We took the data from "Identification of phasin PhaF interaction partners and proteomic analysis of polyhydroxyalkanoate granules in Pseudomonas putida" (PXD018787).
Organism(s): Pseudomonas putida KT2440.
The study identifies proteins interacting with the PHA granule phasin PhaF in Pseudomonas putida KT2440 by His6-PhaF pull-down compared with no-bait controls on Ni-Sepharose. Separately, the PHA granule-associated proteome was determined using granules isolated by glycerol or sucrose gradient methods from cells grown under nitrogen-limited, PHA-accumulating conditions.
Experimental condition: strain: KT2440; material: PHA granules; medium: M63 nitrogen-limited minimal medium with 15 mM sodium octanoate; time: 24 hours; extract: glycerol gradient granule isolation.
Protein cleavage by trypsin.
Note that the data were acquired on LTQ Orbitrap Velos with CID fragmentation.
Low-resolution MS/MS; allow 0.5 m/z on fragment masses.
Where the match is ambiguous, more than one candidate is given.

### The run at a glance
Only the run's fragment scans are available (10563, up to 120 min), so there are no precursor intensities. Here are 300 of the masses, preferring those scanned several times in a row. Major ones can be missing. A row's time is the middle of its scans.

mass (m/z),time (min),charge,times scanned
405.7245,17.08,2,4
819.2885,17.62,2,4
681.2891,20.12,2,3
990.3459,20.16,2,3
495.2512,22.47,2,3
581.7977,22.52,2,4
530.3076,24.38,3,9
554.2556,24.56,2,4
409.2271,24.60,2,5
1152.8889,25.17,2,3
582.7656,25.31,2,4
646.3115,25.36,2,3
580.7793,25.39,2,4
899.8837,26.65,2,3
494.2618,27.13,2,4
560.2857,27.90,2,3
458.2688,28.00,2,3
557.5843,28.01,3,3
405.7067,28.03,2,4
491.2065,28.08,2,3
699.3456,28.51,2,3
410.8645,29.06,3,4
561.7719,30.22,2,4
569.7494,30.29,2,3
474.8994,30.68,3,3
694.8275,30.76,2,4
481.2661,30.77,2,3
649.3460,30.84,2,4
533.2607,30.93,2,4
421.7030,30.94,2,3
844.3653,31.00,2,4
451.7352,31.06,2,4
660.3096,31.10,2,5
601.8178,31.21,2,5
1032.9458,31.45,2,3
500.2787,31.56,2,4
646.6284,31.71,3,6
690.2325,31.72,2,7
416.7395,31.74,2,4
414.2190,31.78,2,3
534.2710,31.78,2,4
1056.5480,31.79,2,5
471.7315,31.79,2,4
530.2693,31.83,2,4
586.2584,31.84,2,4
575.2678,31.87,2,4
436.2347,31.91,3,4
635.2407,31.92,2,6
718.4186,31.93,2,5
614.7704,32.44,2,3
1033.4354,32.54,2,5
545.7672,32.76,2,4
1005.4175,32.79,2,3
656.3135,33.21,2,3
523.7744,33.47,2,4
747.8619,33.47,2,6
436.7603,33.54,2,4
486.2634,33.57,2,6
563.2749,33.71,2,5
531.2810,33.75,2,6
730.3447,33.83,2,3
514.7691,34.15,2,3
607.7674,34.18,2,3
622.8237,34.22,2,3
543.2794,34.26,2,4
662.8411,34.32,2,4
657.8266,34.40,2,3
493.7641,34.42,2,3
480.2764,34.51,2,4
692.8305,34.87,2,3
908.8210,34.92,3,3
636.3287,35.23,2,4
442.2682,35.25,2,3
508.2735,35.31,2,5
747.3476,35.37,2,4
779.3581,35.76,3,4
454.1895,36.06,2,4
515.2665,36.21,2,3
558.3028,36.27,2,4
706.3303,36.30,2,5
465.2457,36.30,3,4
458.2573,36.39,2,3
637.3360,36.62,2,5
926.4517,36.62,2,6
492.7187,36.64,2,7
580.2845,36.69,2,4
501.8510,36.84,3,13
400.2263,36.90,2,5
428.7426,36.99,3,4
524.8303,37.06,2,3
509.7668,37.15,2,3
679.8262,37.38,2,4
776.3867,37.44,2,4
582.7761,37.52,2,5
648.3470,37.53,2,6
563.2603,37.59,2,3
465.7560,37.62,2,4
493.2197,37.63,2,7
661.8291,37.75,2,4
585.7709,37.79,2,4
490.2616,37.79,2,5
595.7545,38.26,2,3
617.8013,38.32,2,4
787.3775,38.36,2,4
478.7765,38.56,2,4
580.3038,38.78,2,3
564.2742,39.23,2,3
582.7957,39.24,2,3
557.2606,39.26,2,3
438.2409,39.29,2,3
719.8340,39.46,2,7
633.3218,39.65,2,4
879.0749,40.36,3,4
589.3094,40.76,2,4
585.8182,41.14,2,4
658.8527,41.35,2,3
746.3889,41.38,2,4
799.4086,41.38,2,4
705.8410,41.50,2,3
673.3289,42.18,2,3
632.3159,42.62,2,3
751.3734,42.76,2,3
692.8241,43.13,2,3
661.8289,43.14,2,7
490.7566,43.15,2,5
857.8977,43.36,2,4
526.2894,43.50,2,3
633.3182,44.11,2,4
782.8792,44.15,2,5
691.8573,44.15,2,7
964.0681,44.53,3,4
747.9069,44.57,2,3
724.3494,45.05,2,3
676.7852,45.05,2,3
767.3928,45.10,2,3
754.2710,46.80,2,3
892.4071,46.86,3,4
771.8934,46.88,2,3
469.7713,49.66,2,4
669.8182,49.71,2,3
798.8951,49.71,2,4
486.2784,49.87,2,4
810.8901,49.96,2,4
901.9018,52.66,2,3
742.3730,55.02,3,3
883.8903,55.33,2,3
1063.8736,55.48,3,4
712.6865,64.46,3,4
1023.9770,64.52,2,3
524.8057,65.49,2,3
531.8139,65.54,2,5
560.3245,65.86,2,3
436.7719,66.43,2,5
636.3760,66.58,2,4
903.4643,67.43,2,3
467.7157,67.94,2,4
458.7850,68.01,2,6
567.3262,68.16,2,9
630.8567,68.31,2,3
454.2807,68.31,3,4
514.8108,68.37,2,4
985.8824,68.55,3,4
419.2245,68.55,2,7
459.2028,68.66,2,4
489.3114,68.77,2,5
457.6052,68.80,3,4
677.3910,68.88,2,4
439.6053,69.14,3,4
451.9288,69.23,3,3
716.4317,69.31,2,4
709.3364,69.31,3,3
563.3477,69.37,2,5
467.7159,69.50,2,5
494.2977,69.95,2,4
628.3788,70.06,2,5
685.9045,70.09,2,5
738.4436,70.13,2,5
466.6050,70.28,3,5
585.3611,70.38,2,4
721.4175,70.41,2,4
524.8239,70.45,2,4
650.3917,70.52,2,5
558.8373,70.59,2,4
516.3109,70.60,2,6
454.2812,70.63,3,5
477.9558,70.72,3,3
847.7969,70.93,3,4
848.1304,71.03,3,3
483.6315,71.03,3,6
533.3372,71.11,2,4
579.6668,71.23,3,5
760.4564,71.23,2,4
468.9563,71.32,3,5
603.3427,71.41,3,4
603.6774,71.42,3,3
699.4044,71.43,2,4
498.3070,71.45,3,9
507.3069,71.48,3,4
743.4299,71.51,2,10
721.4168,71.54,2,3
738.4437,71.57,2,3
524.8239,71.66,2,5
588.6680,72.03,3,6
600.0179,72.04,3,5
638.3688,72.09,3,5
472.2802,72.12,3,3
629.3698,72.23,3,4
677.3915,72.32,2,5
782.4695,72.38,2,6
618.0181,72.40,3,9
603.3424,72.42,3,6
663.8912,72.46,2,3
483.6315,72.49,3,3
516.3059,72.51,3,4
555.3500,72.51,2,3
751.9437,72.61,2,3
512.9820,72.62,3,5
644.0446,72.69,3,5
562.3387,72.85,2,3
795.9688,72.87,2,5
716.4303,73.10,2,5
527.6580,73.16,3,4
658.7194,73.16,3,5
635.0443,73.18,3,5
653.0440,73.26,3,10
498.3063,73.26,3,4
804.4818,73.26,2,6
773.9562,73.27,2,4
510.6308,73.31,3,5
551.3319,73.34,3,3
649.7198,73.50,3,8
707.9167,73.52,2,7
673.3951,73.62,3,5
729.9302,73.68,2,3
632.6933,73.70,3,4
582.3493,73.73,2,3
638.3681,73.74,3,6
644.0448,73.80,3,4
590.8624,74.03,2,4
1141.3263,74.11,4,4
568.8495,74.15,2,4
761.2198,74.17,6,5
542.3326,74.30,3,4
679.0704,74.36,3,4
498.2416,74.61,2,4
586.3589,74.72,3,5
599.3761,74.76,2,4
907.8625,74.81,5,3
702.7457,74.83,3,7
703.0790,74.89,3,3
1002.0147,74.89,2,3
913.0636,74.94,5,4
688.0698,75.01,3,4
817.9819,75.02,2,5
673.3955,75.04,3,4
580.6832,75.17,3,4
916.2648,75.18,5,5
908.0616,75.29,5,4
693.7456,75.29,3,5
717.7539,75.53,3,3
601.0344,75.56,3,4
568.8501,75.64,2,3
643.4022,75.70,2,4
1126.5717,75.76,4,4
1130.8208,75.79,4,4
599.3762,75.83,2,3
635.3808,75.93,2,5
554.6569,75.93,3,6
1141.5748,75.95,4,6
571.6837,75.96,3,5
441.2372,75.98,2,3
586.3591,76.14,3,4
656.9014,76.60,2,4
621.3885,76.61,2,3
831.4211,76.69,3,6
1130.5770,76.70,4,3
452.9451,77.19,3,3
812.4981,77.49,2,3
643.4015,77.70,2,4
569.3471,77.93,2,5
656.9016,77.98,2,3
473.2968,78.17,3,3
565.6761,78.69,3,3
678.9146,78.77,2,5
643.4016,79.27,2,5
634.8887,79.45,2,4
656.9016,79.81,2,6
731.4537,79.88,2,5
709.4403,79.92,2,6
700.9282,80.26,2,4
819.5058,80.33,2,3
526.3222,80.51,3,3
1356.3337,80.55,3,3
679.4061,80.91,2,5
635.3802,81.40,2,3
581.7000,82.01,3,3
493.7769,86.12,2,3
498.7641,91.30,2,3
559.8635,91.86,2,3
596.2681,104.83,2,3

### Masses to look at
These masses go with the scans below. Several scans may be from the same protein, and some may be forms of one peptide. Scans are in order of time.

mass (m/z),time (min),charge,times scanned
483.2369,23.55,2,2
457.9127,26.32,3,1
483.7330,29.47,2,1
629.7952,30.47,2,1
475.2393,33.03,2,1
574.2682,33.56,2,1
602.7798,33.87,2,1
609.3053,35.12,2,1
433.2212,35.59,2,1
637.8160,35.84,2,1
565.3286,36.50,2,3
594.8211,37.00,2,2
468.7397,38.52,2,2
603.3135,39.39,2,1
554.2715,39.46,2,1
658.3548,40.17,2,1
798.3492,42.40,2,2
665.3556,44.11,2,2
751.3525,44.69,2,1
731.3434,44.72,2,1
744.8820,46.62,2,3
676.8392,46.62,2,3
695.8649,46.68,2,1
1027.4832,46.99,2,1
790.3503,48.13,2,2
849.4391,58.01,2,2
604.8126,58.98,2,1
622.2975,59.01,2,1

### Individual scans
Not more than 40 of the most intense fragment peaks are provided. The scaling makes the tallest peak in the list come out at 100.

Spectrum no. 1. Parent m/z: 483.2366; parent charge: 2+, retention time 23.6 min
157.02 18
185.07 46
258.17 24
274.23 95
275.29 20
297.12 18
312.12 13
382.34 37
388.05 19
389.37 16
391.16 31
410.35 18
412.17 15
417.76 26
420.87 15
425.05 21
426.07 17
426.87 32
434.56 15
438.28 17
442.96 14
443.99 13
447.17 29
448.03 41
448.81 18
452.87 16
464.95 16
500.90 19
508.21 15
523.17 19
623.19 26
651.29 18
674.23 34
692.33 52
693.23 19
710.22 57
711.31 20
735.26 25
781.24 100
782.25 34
Peptide matches:
1. LAASM(+15.99)SDVR (0.99)
Protein: Methyl-accepting chemotaxis transducer (PP_2310, Q88KI0)
Ion assignments: 157.02 y1-H2O or a2, 185.07 b2, 274.23 y2, 312.12 y5++, 391.16 y7++, 426.87 y8++, 623.19 y5, 674.23 b7-H2O, 692.33 b7, 710.22 y6, 711.31 y6 M+1, 781.24 y7, 782.25 y7 M+1

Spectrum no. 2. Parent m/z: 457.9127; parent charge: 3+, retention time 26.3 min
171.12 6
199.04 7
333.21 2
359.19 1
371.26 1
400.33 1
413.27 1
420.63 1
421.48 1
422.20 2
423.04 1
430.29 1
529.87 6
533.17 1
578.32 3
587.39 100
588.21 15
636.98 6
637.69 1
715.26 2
Peptide matches:
1. VVDGRPSQSLGTR (0.99)
Protein: Lipoprotein (PP_0753, Q88PU5)
Ion assignments: 171.12 a2, 199.04 b2, 529.87 y10++, 578.32 y11-H2O++, 587.39 y11++, 636.98 y12++

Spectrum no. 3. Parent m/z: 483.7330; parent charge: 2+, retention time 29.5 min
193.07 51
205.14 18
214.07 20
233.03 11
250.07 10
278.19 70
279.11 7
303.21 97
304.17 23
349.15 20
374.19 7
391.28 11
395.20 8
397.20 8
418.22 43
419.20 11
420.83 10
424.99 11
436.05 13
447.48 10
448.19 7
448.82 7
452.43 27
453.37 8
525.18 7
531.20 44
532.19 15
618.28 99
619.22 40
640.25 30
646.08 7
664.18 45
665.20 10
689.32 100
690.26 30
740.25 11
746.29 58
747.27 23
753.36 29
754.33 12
Peptide matches:
1. (+57.02)-YGASLDQR (0.85)
2. something else (0.15)
Protein: Lipoprotein (PP_0753, Q88PU5)
Ion assignments: 193.07 a1, 250.07 a2, 278.19 b2, 303.21 y2, 349.15 b3, 374.19 y7++, 418.22 y3, 419.20 y3 M+1, 436.05 b4, 531.20 y4, 532.19 y4 M+1, 618.28 y5, 619.22 y5 M+1, 664.18 b6, 665.20 b6 M+1, 689.32 y6, 690.26 y6 M+1, 746.29 y7, 747.27 y7 M+1

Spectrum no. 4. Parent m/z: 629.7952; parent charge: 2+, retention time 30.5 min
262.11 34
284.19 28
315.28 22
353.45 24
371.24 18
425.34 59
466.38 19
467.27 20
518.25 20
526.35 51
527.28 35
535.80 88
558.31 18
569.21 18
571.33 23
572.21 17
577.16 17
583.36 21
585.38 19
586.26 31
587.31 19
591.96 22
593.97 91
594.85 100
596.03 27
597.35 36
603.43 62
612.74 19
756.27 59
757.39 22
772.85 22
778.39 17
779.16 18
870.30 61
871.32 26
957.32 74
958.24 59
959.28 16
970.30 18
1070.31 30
Peptide matches:
1. STLSNETTYSR (0.99)
Protein: DUF560 domain-containing protein (PP_5587, A0A140FWD5)
Ion assignments: 262.11 y2, 284.19 b3-H2O, 371.24 b4-H2O, 425.34 y3, 526.35 y4, 535.80 y9++, 577.16 y10-H2O++, 586.26 y10++, 756.27 y6, 757.39 y6 M+1, 870.30 y7, 871.32 y7 M+1, 957.32 y8, 1070.31 y9

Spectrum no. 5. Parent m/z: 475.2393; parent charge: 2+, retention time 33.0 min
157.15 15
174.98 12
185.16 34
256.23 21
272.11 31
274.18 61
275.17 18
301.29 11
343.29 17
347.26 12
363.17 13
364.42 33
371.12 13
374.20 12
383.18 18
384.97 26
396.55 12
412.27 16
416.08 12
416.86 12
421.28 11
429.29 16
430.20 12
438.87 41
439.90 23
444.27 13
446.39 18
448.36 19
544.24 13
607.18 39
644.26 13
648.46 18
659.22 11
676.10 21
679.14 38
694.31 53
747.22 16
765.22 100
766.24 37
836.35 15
Against scan 1, the neutral mass is about 15.99 Da lighter. The peaks in common include that scan's b2 and y2. Moved by the same mass, divided by the ion's charge: that scan's y5 to 607.18, y6 to 694.31, y7 to 765.22, y7++ to 383.18.
Peptide matches:
1. LAASMSDVR (0.98)
Protein: Methyl-accepting chemotaxis transducer (PP_2310, Q88KI0)
Ion assignments: 157.15 a2 or y1-H2O, 174.98 y1, 185.16 b2, 256.23 b3, 274.18 y2, 343.29 b4, 371.12 y3-H2O, 383.18 y7++, 607.18 y5, 694.31 y6, 765.22 y7, 766.24 y7 M+1, 836.35 y8

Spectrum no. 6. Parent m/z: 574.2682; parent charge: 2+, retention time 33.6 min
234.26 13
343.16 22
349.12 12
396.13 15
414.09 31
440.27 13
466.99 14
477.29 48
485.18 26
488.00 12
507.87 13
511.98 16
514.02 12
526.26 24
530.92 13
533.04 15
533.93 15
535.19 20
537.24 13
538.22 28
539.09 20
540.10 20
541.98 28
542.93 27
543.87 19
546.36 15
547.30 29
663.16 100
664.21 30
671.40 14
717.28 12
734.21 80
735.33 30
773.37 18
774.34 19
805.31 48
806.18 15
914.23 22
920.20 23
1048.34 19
Peptide matches:
1. VGADAAWQDSK (0.99)
Protein: DUF560 domain-containing protein (PP_5587, A0A140FWD5)
Ion assignments: 343.16 b4, 349.12 y3, 396.13 b5-H2O, 414.09 b5, 477.29 y4, 485.18 b6, 663.16 y5, 664.21 y5 M+1, 734.21 y6, 735.33 y6 M+1, 805.31 y7, 806.18 y7 M+1, 914.23 b9, 920.20 y8, 1048.34 y10

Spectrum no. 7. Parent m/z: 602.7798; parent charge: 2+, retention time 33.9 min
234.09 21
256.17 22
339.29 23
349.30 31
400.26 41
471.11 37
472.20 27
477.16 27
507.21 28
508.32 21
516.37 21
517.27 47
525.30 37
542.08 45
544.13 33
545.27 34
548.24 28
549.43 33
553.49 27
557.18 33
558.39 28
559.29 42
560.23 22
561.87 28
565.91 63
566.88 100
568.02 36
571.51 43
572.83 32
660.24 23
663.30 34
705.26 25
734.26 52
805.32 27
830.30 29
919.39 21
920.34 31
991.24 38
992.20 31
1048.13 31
Against scan 6, this peptide measures about 57.02 Da heavier. Shared peaks include that scan's y3, y4, y5, y6, y7, y8 and y10. Shifted by that mass: scan 6's b4 to 400.26, b5 to 471.11, b6 to 542.08.
Peptide matches:
1. (+57.02)-VGADAAWQDSK (0.70)
2. something else (0.30)
Protein: DUF560 domain-containing protein (PP_5587, A0A140FWD5), if the peptide is right
Ion assignments: 234.09 y2, 349.30 y3, 400.26 b4, 471.11 b5, 477.16 y4, 542.08 b6, 663.30 y5, 734.26 y6, 805.32 y7, 920.34 y8, 991.24 y9, 1048.13 y10

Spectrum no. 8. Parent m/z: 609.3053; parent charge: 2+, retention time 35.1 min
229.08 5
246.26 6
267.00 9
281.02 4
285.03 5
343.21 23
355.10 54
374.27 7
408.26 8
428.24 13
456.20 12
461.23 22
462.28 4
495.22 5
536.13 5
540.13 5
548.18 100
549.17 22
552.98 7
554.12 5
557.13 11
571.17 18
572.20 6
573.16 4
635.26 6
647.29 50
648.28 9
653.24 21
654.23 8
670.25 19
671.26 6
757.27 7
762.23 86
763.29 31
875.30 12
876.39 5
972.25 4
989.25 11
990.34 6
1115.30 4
Peptide matches:
1. IDNLDVSSQAR (0.99)
Protein: ATP synthase subunit alpha (atpA, Q88BX2)
Ion assignments: 246.26 y2, 343.21 b3, 374.27 y3, 428.24 a4, 456.20 b4, 461.23 y4, 462.28 y4 M+1, 495.22 y9++, 548.18 y5, 549.17 y5 M+1, 571.17 b5, 572.20 b5 M+1, 647.29 y6, 648.28 y6 M+1, 653.24 b6-NH3, 654.23 b6-NH3 M+1, 670.25 b6, 671.26 b6 M+1, 757.27 b7, 762.23 y7, 763.29 y7 M+1, 875.30 y8, 876.39 y8 M+1, 989.25 y9, 990.34 y9 M+1

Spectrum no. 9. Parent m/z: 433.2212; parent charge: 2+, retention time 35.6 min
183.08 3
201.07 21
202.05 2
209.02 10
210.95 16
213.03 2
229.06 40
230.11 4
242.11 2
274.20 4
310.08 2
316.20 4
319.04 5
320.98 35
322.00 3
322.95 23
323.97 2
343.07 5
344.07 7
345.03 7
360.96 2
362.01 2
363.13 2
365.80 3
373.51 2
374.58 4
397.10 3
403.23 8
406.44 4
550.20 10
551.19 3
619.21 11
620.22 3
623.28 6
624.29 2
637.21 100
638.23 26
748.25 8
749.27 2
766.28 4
Peptide matches:
1. VESFERV (0.99)
Protein: Cytochrome bo(3) ubiquinol oxidase subunit 1 (cyoB, Q88PN6)
Ion assignments: 201.07 a2, 210.95 b2-H2O, 229.06 b2, 274.20 y2, 316.20 b3, 403.23 y3, 550.20 y4, 551.19 y4 M+1, 619.21 y5-H2O, 637.21 y5, 638.23 y5 M+1, 748.25 b6, 766.28 y6

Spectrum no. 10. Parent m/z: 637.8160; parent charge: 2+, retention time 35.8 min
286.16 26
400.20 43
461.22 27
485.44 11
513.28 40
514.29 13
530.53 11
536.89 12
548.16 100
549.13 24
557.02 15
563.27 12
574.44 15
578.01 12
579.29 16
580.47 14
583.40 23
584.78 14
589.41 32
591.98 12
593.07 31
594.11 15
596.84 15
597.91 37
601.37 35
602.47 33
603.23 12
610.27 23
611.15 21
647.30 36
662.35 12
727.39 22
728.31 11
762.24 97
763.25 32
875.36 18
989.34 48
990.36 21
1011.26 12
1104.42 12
Against scan 8, the neutral mass is about 57.02 Da heavier. Shared peaks include scan 8's y4, y5, y6, y7, y8 and y9. Shifted by that mass: that scan's b3 to 400.20, b4 to 513.28, b6 to 727.39.
Peptide matches:
1. (+57.02)-IDNLDVSSQAR (0.80)
2. ID(+57.02)NLDVSSQAR (0.05)
3. something else (0.15)
Protein: ATP synthase subunit alpha (atpA, Q88BX2)
Ion assignments, assuming the first: 286.16 b2, 400.20 b3, 461.22 y4, 513.28 b4, 514.29 b4 M+1, 548.16 y5, 549.13 y5 M+1, 610.27 b5-H2O, 647.30 y6, 727.39 b6, 728.31 b6 M+1, 762.24 y7, 763.25 y7 M+1, 875.36 y8, 989.34 y9, 990.36 y9 M+1, 1104.42 y10

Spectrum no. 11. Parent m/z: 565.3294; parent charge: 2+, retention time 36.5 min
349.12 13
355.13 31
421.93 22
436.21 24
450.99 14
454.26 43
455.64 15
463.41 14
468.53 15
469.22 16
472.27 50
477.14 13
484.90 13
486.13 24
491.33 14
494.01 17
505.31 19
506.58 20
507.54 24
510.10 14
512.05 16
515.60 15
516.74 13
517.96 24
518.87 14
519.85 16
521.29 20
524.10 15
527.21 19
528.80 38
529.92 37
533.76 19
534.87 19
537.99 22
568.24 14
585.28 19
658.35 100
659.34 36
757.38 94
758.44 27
Peptide matches:
1. TGTIVIGQNVK (0.99)
Protein: Flagellar P-ring protein (flgI, Q88ES0)
Ion assignments: 355.13 b4-H2O, 454.26 b5-H2O, 472.27 b5, 585.28 b6, 658.35 y6, 659.34 y6 M+1, 757.38 y7, 758.44 y7 M+1

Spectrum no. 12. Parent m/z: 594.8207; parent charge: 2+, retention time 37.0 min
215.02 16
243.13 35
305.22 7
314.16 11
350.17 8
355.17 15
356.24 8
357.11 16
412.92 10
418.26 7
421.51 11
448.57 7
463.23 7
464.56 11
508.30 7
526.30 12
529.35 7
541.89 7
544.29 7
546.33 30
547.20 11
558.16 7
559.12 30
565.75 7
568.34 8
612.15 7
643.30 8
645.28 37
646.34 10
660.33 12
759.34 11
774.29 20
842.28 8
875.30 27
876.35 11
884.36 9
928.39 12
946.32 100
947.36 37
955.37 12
Peptide matches:
1. LEATEVQIASK (0.99)
Protein: Translation-related protein (yhiI, Q88CH5)
Ion assignments: 215.02 a2, 243.13 b2, 305.22 y3, 314.16 b3, 418.26 y4, 544.29 b5, 546.33 y5, 547.20 y5 M+1, 643.30 b6, 645.28 y6, 646.34 y6 M+1, 774.29 y7, 875.30 y8, 876.35 y8 M+1, 884.36 b8, 928.39 y9-H2O, 946.32 y9, 947.36 y9 M+1, 955.37 b9

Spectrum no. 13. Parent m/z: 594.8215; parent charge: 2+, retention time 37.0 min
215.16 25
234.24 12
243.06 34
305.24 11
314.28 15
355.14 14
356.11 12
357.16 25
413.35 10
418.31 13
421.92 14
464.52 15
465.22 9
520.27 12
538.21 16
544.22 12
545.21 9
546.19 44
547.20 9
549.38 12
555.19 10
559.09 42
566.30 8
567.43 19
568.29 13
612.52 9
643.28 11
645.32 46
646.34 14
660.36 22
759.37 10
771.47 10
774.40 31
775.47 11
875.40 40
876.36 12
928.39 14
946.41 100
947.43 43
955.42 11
Same precursor as scan 12 and at about the same time. The peaks in common include scan 12's b9, y3, y4, y5, y6, y7, y8 and y9.
Peptide matches:
1. LEATEVQIASK (0.99)
Protein: Translation-related protein (yhiI, Q88CH5)
Ion assignments: 215.16 a2, 243.06 b2, 305.24 y3, 314.28 y6-H2O++ or b3, 418.31 y4, 538.21 y10++, 544.22 b5, 546.19 y5, 547.20 y5 M+1, 643.28 b6, 645.32 y6, 646.34 y6 M+1, 774.40 y7, 775.47 y7 M+1, 875.40 y8, 876.36 y8 M+1, 946.41 y9, 947.43 y9 M+1, 955.42 b9

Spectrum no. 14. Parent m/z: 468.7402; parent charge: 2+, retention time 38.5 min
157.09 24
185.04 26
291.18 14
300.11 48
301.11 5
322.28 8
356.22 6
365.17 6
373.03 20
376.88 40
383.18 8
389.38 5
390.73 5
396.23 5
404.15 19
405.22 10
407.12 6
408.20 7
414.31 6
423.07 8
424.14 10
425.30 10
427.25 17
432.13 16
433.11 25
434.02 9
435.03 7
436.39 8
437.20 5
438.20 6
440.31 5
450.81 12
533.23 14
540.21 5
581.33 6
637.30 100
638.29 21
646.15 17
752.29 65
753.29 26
Peptide matches:
1. ALDPIAEAH (0.99)
Protein: Spermidine/putrescine import ATP-binding protein PotA (potA, Q88QS7)
Ion assignments: 157.09 a2, 185.04 b2, 300.11 b3, 356.22 y3, 376.88 y7++, 424.14 y8-H2O++, 427.25 y4, 433.11 y8++, 540.21 y5, 581.33 b6, 637.30 y6, 638.29 y6 M+1, 752.29 y7, 753.29 y7 M+1

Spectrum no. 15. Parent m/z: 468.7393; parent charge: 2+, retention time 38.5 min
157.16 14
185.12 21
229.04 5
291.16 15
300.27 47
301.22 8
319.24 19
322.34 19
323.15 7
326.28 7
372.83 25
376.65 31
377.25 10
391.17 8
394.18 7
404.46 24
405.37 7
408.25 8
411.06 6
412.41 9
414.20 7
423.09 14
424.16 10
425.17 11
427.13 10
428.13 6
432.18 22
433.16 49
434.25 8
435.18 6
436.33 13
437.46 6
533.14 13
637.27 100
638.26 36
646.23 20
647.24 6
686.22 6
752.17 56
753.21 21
The same precursor as scan 14 and at about the same time. Recurring here: scan 14's b2, b3, y4, y6, y7, y7++ and y8++.
Peptide matches:
1. ALDPIAEAH (0.98)
Protein: Spermidine/putrescine import ATP-binding protein PotA (potA, Q88QS7)
Ion assignments: 157.16 a2, 185.12 b2, 300.27 b3, 319.24 y6++, 376.65 y7++, 427.13 y4, 433.16 y8++, 637.27 y6, 638.26 y6 M+1, 752.17 y7, 753.21 y7 M+1

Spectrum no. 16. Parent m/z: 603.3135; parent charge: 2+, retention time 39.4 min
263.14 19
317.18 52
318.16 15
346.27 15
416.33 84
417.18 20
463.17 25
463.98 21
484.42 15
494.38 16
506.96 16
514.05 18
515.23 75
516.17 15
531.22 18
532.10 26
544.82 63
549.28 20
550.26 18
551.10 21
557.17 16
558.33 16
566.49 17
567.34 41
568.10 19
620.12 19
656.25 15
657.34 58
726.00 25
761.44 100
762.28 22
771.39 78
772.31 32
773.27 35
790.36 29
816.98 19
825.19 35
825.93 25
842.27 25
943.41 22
Peptide matches:
1. FDTANAAVVAAR (0.99)
Protein: Translation-related protein (yhiI, Q88CH5)
Ion assignments: 263.14 b2, 317.18 y3, 416.33 y4, 515.23 y5, 516.17 y5 M+1, 531.22 b5-H2O, 532.10 b5-NH3, 549.28 b5, 620.12 b6, 657.34 y7, 771.39 y8, 772.31 y8 M+1, 790.36 b8, 842.27 y9, 943.41 y10 or b10-NH3

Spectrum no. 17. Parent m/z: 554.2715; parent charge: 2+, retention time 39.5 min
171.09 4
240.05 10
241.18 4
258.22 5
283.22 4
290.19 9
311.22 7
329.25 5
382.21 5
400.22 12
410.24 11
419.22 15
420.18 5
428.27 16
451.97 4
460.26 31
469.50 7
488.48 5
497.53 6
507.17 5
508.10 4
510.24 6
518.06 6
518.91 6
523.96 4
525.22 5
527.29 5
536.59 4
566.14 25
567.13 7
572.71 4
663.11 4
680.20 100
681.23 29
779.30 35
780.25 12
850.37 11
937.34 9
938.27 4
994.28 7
Peptide matches:
1. LGSAVNFEDR (0.99)
Protein: Lipid A deacylase (pagL-II, Q88I47)
Ion assignments: 171.09 b2, 240.05 b3-H2O, 258.22 b3, 290.19 y2, 311.22 b4-H2O, 329.25 b4, 400.22 a5, 410.24 b5-H2O, 419.22 y3, 420.18 y3 M+1, 428.27 b5, 460.26 y8-H2O++, 525.22 b6-NH3, 566.14 y4, 567.13 y4 M+1, 663.11 y5-NH3, 680.20 y5, 681.23 y5 M+1, 779.30 y6, 780.25 y6 M+1, 850.37 y7, 937.34 y8, 938.27 y8 M+1, 994.28 y9

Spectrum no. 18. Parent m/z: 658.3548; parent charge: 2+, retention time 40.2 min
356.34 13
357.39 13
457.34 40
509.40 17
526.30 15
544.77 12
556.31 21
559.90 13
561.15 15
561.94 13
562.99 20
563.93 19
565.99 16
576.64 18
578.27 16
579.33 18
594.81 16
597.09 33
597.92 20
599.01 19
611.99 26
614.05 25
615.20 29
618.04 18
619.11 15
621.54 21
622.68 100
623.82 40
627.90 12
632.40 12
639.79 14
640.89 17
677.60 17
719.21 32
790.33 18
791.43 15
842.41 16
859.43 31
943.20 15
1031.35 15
Peptide matches:
1. (+57.02)-VQAGIAYVPQGR (0.70)
2. something else (0.30)
Protein: Urea ABC transporter, ATP-binding protein (urtE, Q88DI0), if the peptide is right
Ion assignments: 356.34 b3, 457.34 y4, 526.30 b5, 556.31 y5, 579.33 b6-H2O, 597.09 b6, 719.21 y6, 790.33 y7, 842.41 b8-NH3, 859.43 b8, 1031.35 y10

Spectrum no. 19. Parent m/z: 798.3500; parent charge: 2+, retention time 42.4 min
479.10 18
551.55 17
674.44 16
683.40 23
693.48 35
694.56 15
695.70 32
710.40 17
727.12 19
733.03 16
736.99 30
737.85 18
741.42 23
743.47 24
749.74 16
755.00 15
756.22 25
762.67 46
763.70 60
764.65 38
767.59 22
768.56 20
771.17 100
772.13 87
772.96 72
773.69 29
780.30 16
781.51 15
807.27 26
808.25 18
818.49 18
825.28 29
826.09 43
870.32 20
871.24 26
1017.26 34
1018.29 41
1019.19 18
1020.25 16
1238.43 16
Peptide matches:
1. DDQGYM(+15.99)VPAEEVAR (0.90)
Protein: Cytochrome bo(3) ubiquinol oxidase subunit 1 (cyoB, Q88PN6)
Ion assignments: 674.44 y6 or y12-H2O++, 683.40 y12++, 771.17 y7, 807.27 b7-H2O, 825.28 b7, 870.32 y8, 1017.26 y9

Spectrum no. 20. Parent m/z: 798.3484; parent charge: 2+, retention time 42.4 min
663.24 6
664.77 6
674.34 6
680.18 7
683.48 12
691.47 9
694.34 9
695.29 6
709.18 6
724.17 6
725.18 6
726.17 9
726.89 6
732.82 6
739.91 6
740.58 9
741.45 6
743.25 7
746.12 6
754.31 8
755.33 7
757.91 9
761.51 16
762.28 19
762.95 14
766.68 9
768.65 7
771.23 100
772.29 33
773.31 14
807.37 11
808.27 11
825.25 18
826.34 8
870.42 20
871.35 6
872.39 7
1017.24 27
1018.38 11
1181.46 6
Same precursor as scan 19 and at about the same time. Recurring here: scan 19's b7, y7, y8 and y12++.
Peptide matches:
1. DDQGYM(+15.99)VPAEEVAR (0.90)
Protein: Cytochrome bo(3) ubiquinol oxidase subunit 1 (cyoB, Q88PN6)
Ion assignments: 674.34 y6, 683.48 y12++, 709.18 b6-NH3, 726.17 b6, 754.31 y7-NH3, 771.23 y7, 772.29 y7 M+1, 825.25 b7, 826.34 b7 M+1, 870.42 y8, 871.35 y8 M+1

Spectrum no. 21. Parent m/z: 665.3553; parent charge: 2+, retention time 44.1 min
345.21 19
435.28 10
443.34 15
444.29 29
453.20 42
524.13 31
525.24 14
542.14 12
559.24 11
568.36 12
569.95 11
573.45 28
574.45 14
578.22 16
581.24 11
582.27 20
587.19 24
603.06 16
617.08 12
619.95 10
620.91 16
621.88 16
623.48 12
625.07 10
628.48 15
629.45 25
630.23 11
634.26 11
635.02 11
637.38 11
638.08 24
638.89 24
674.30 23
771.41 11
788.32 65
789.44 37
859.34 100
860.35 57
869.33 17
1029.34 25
Peptide matches:
1. GVGSGLANTEVGLR (0.99)
Protein: Copper resistance protein B (copB-II, Q88C04)
Ion assignments: 345.21 y3, 443.34 a6, 444.29 y4, 453.20 b6-H2O, 524.13 b7-H2O, 525.24 b7-H2O M+1, 542.14 b7, 573.45 y5, 674.30 y6, 771.41 y7-NH3, 788.32 y7, 789.44 y7 M+1, 859.34 y8, 860.35 y8 M+1, 869.33 b10-NH3, 1029.34 y10

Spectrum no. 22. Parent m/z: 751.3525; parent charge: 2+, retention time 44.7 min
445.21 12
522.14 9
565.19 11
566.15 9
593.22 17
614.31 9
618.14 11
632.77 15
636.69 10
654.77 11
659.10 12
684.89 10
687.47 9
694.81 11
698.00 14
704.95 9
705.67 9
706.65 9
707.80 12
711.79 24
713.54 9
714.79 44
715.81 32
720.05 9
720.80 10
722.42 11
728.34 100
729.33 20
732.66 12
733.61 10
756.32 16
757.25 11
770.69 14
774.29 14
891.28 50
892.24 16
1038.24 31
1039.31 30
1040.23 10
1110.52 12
Peptide matches:
1. YGATAFYPGEAQAR (0.90)
Protein: Glutathione S-transferase family protein (PP_2536, Q88JW1)
Ion assignments: 445.21 y4, 593.22 b6-H2O, 728.34 y7, 729.33 y7 M+1, 756.32 b7-H2O, 774.29 b7, 891.28 y8, 892.24 y8 M+1, 1110.52 b11-H2O

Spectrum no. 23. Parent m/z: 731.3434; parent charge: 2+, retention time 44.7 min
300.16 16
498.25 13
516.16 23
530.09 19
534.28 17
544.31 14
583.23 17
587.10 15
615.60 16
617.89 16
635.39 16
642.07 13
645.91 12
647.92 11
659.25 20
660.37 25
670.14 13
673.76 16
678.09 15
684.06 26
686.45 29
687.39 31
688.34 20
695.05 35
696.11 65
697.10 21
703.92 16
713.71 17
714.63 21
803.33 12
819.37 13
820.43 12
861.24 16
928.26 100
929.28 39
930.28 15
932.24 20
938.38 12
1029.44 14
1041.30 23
Peptide matches:
1. SFGELPATEPEER (0.99)
Protein: Metalloprotease, insulinase family (PP_0144, Q88RI5)
Ion assignments: 516.16 b5-H2O, 530.09 y4, 534.28 b5, 642.07 y5-NH3, 659.25 y5, 684.06 b7-H2O, 687.39 y12++, 803.33 b8, 928.26 y8, 929.28 y8 M+1, 932.24 b9, 1029.44 b10, 1041.30 y9

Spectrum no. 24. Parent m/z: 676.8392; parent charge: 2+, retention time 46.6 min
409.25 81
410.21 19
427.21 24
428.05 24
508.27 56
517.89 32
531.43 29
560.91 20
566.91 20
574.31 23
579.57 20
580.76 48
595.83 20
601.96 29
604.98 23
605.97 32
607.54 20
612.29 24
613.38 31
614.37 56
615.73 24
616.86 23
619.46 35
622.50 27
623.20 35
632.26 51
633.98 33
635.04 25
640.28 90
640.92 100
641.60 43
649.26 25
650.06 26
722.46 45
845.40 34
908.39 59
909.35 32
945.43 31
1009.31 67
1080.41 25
Peptide matches:
1. SNAATGETLVSFR (0.99)
Protein: Spermidine/putrescine import ATP-binding protein PotA (potA, Q88QS7)
Ion assignments: 409.25 y3, 410.21 y3 M+1, 427.21 b5-H2O, 428.05 b5-NH3, 508.27 y4, 722.46 y6, 845.40 b9, 908.39 y8, 909.35 y8 M+1

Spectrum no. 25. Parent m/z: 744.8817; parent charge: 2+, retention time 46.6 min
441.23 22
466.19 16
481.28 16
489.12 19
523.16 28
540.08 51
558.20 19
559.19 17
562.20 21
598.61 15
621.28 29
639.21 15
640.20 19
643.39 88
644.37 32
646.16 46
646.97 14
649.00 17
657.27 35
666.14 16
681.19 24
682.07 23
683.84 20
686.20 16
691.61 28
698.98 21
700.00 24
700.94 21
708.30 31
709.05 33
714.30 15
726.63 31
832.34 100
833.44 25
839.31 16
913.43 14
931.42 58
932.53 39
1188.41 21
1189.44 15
Peptide matches:
1. (+57.02)-NEGTVVSVSDGIVR (0.25)
2. NE(+57.02)GTVVSVSDGIVR (0.15)
3. something else (0.60)
Protein: ATP synthase subunit alpha (atpA, Q88BX2), if the peptide is right
Ion assignments, assuming the first: 466.19 y9++, 540.08 b5-H2O, 558.20 b5, 559.19 y5, 639.21 b6-H2O, 640.20 b6-NH3, 646.16 y6, 646.97 y6 M+1, 657.27 b6, 832.34 y8, 833.44 y8 M+1, 913.43 y9-H2O or b9-NH3, 931.42 y9, 932.53 y9 M+1

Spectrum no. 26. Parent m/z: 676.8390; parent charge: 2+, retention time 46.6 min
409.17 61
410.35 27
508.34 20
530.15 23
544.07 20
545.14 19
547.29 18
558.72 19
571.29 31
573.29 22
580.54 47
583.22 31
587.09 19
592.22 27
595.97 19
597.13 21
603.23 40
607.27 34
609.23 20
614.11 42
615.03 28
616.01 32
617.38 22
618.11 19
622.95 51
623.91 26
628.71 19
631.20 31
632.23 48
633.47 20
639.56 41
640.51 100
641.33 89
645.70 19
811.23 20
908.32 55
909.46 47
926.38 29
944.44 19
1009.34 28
Same precursor as scan 24 and at about the same time. Recurring here: that scan's y3, y4 and y8.
Peptide matches:
1. SNAATGETLVSFR (0.99)
Protein: Spermidine/putrescine import ATP-binding protein PotA (potA, Q88QS7)
Ion assignments: 409.17 y3, 508.34 y4, 631.20 b7, 908.32 y8, 926.38 b10-H2O, 944.44 b10, 1009.34 y9

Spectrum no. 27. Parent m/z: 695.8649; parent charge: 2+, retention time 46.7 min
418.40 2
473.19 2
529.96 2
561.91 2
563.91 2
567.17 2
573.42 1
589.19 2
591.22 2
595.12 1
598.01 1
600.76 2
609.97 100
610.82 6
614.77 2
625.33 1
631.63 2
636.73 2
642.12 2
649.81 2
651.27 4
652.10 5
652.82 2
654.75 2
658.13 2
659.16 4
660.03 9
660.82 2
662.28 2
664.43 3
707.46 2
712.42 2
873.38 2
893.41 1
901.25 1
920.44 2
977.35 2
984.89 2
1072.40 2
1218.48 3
Peptide matches:
1. ATPGSGNVFAASLAK (0.90)
Protein: Sarcosine oxidase subunit beta (soxB, Q88R11)
Ion assignments: 609.97 y13++, 651.27 y14-H2O++, 660.03 y14++, 1218.48 y13

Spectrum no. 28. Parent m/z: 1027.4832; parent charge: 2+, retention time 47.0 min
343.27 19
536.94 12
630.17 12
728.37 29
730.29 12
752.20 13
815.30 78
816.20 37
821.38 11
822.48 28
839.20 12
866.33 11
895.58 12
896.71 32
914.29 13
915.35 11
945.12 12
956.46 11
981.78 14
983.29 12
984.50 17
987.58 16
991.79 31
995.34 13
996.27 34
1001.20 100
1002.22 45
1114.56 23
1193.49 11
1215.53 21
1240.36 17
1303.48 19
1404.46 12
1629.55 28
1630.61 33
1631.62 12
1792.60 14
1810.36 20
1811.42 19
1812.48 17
Peptide matches:
1. GGM(+15.99)YPETSTISVSGNDVVPK (0.99)
Protein: Lipoprotein (PP_0753, Q88PU5)
Ion assignments: 343.27 y3, 728.37 y7, 752.20 b7, 815.30 y8, 816.20 y8 M+1, 839.20 b8, 896.71 y17++, 914.29 y9, 983.29 y10-H2O, 984.50 y10-NH3, 1001.20 y10, 1002.22 y10 M+1, 1114.56 y11, 1215.53 y12, 1629.55 y16, 1630.61 y16 M+1, 1792.60 y17 or b18-H2O

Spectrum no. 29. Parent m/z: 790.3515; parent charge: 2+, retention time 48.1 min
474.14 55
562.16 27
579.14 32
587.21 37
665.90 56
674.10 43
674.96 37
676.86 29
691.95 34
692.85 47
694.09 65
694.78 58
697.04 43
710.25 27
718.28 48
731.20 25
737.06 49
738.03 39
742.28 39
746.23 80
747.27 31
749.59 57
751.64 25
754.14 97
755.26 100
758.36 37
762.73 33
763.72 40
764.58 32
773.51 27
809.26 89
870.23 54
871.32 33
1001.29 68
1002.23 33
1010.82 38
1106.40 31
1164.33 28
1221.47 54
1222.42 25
Compared with scan 20, the neutral mass is about 15.99 Da lighter. Recurring here: that scan's y6 and y8. Moved by the same mass: that scan's b6 to 710.25, b7 to 809.26.
Peptide matches:
1. DDQGYMVPAEEVAR (0.99)
Protein: Cytochrome bo(3) ubiquinol oxidase subunit 1 (cyoB, Q88PN6)
Ion assignments: 474.14 y4, 562.16 b5-NH3, 579.14 b5, 674.10 y6, 710.25 b6, 809.26 b7, 870.23 y8, 871.32 y8 M+1, 1001.29 y9, 1002.23 y9 M+1, 1106.40 b10, 1164.33 y10, 1221.47 y11, 1222.42 y11 M+1

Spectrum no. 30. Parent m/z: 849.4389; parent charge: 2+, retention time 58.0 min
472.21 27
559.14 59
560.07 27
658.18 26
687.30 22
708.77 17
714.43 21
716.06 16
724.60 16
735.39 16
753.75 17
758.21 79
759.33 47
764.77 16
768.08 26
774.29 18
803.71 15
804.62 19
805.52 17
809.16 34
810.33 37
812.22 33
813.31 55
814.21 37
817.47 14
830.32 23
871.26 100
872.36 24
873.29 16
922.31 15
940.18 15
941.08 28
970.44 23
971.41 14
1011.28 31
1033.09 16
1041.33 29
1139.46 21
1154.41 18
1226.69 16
Peptide matches:
1. N(+0.98)GDQQLAVLAQSPSLR (0.80)
2. NGDQ(+0.98)QLAVLAQSPSLR (0.05)
3. NGDQQ(+0.98)LAVLAQSPSLR (0.05)
Protein: Methyl-accepting chemotaxis transducer (PP_2310, Q88KI0)
Ion assignments, assuming the first: 472.21 y4, 559.14 y5, 560.07 y5 M+1, 687.30 y6, 758.21 y7, 759.33 y7 M+1, 809.16 b8-H2O, 871.26 y8, 872.36 y8 M+1, 922.31 b9-H2O, 940.18 b9, 970.44 y9, 971.41 y9 M+1, 1011.28 b10, 1041.33 y10, 1139.46 b11, 1154.41 y11

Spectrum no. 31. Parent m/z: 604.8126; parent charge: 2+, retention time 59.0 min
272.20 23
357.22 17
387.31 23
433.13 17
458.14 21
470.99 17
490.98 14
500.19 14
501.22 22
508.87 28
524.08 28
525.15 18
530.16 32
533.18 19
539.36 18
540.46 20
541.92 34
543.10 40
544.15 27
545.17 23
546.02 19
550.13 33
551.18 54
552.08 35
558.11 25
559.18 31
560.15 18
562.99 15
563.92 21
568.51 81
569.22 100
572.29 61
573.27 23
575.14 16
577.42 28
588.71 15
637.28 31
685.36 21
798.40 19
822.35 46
Peptide matches:
1. (-17.03)-QVAELINADPR (0.99)
Protein: Cysteine desulfurase IscS (iscS, Q88PK8)
Ion assignments: 272.20 y2, 387.31 y3, 458.14 y4, 524.08 b5, 572.29 y5, 573.27 y5 M+1, 637.28 b6, 685.36 y6, 798.40 y7, 822.35 b8

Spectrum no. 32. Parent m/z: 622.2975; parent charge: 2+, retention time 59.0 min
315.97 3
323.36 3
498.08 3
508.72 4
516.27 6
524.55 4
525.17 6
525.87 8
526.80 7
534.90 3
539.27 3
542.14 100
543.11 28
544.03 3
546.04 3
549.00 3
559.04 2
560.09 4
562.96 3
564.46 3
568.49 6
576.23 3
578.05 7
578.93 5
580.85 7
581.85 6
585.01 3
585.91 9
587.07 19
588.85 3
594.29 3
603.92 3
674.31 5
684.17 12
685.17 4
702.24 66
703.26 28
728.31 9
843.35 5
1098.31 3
Peptide matches:
1. TAEVDWPANLQ (0.90)
Protein: Translation-related protein (yhiI, Q88CH5)
Ion assignments: 498.08 b5-H2O, 516.27 b5, 525.17 y5-NH3, 542.14 y5, 543.11 y5 M+1, 674.31 a6, 684.17 b6-H2O, 685.17 b6-H2O M+1, 702.24 b6, 703.26 b6 M+1, 728.31 y6, 843.35 y7

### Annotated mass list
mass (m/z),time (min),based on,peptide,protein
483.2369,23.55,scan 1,LAASM(+15.99)SDVR,Methyl-accepting chemotaxis transducer (Q88KI0)
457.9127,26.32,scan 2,VVDGRPSQSLGTR,Lipoprotein (Q88PU5)
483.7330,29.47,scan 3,(+57.02)-YGASLDQR,Lipoprotein (Q88PU5)
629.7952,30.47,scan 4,STLSNETTYSR,DUF560 domain-containing protein (A0A140FWD5)
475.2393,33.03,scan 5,LAASMSDVR,Methyl-accepting chemotaxis transducer (Q88KI0)
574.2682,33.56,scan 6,VGADAAWQDSK,DUF560 domain-containing protein (A0A140FWD5)
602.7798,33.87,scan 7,(+57.02)-VGADAAWQDSK (uncertain),"DUF560 domain-containing protein (A0A140FWD5), if the peptide is right"
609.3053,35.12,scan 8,IDNLDVSSQAR,atpA
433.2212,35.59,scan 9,VESFERV,cyoB
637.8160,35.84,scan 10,(+57.02)-IDNLDVSSQAR (site uncertain),atpA
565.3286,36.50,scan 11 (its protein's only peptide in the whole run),TGTIVIGQNVK,flgI (rests on one peptide)
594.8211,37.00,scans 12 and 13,LEATEVQIASK,yhiI
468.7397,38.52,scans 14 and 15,ALDPIAEAH,potA
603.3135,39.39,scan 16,FDTANAAVVAAR,yhiI
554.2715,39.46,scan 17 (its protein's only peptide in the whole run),LGSAVNFEDR,pagL-II (rests on one peptide)
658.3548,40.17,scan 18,(+57.02)-VQAGIAYVPQGR (uncertain),"urtE, if the peptide is right"
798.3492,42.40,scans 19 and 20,DDQGYM(+15.99)VPAEEVAR,cyoB
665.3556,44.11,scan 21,GVGSGLANTEVGLR,copB-II
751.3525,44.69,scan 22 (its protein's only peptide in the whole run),YGATAFYPGEAQAR,Glutathione S-transferase family protein (Q88JW1) (rests on one peptide)
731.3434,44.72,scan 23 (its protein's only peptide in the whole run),SFGELPATEPEER,"Metalloprotease, insulinase family (Q88RI5) (rests on one peptide)"
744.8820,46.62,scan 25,(+57.02)-NEGTVVSVSDGIVR (only a guess),"atpA, if the peptide is right"
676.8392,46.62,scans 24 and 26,SNAATGETLVSFR,potA
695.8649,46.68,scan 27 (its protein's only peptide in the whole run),ATPGSGNVFAASLAK,soxB (rests on one peptide)
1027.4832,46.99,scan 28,GGM(+15.99)YPETSTISVSGNDVVPK,Lipoprotein (Q88PU5)
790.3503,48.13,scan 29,DDQGYMVPAEEVAR,cyoB
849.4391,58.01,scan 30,N(+0.98)GDQQLAVLAQSPSLR (site uncertain),Methyl-accepting chemotaxis transducer (Q88KI0)
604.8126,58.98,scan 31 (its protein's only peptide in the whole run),(-17.03)-QVAELINADPR,iscS (rests on one peptide)
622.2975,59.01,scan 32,TAEVDWPANLQ,yhiI

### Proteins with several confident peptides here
- Scans 1, 5 and 30: 2 peptides of Methyl-accepting chemotaxis transducer (PP_2310, Q88KI0). These scans cover residues 117-132 and 231-239 of its 492 residues.
- Scans 2, 3 and 28: 3 peptides of Lipoprotein (PP_0753, Q88PU5). These scans cover residues 50-82 and 150-157 of its 194 residues.
- Scans 4 and 6: 2 peptides of DUF560 domain-containing protein (PP_5587, A0A140FWD5). These scans cover residues 156-166 and 304-314 of its 371 residues. Scan 7 may belong here too.
- Scans 9, 19, 20 and 29: 2 peptides of Cytochrome bo(3) ubiquinol oxidase subunit 1 (cyoB, Q88PN6). These scans cover residues 632-645 and 666-672 of its 672 residues.
- Scans 12, 13, 16 and 32: 3 peptides of Translation-related protein (yhiI, Q88CH5). These scans cover residues 44-54, 147-158 and 309-319 of its 319 residues.
- Scans 14, 15, 24 and 26: 2 peptides of Spermidine/putrescine import ATP-binding protein PotA (potA, Q88QS7). These scans cover residues 6-18 and 366-374 of its 374 residues.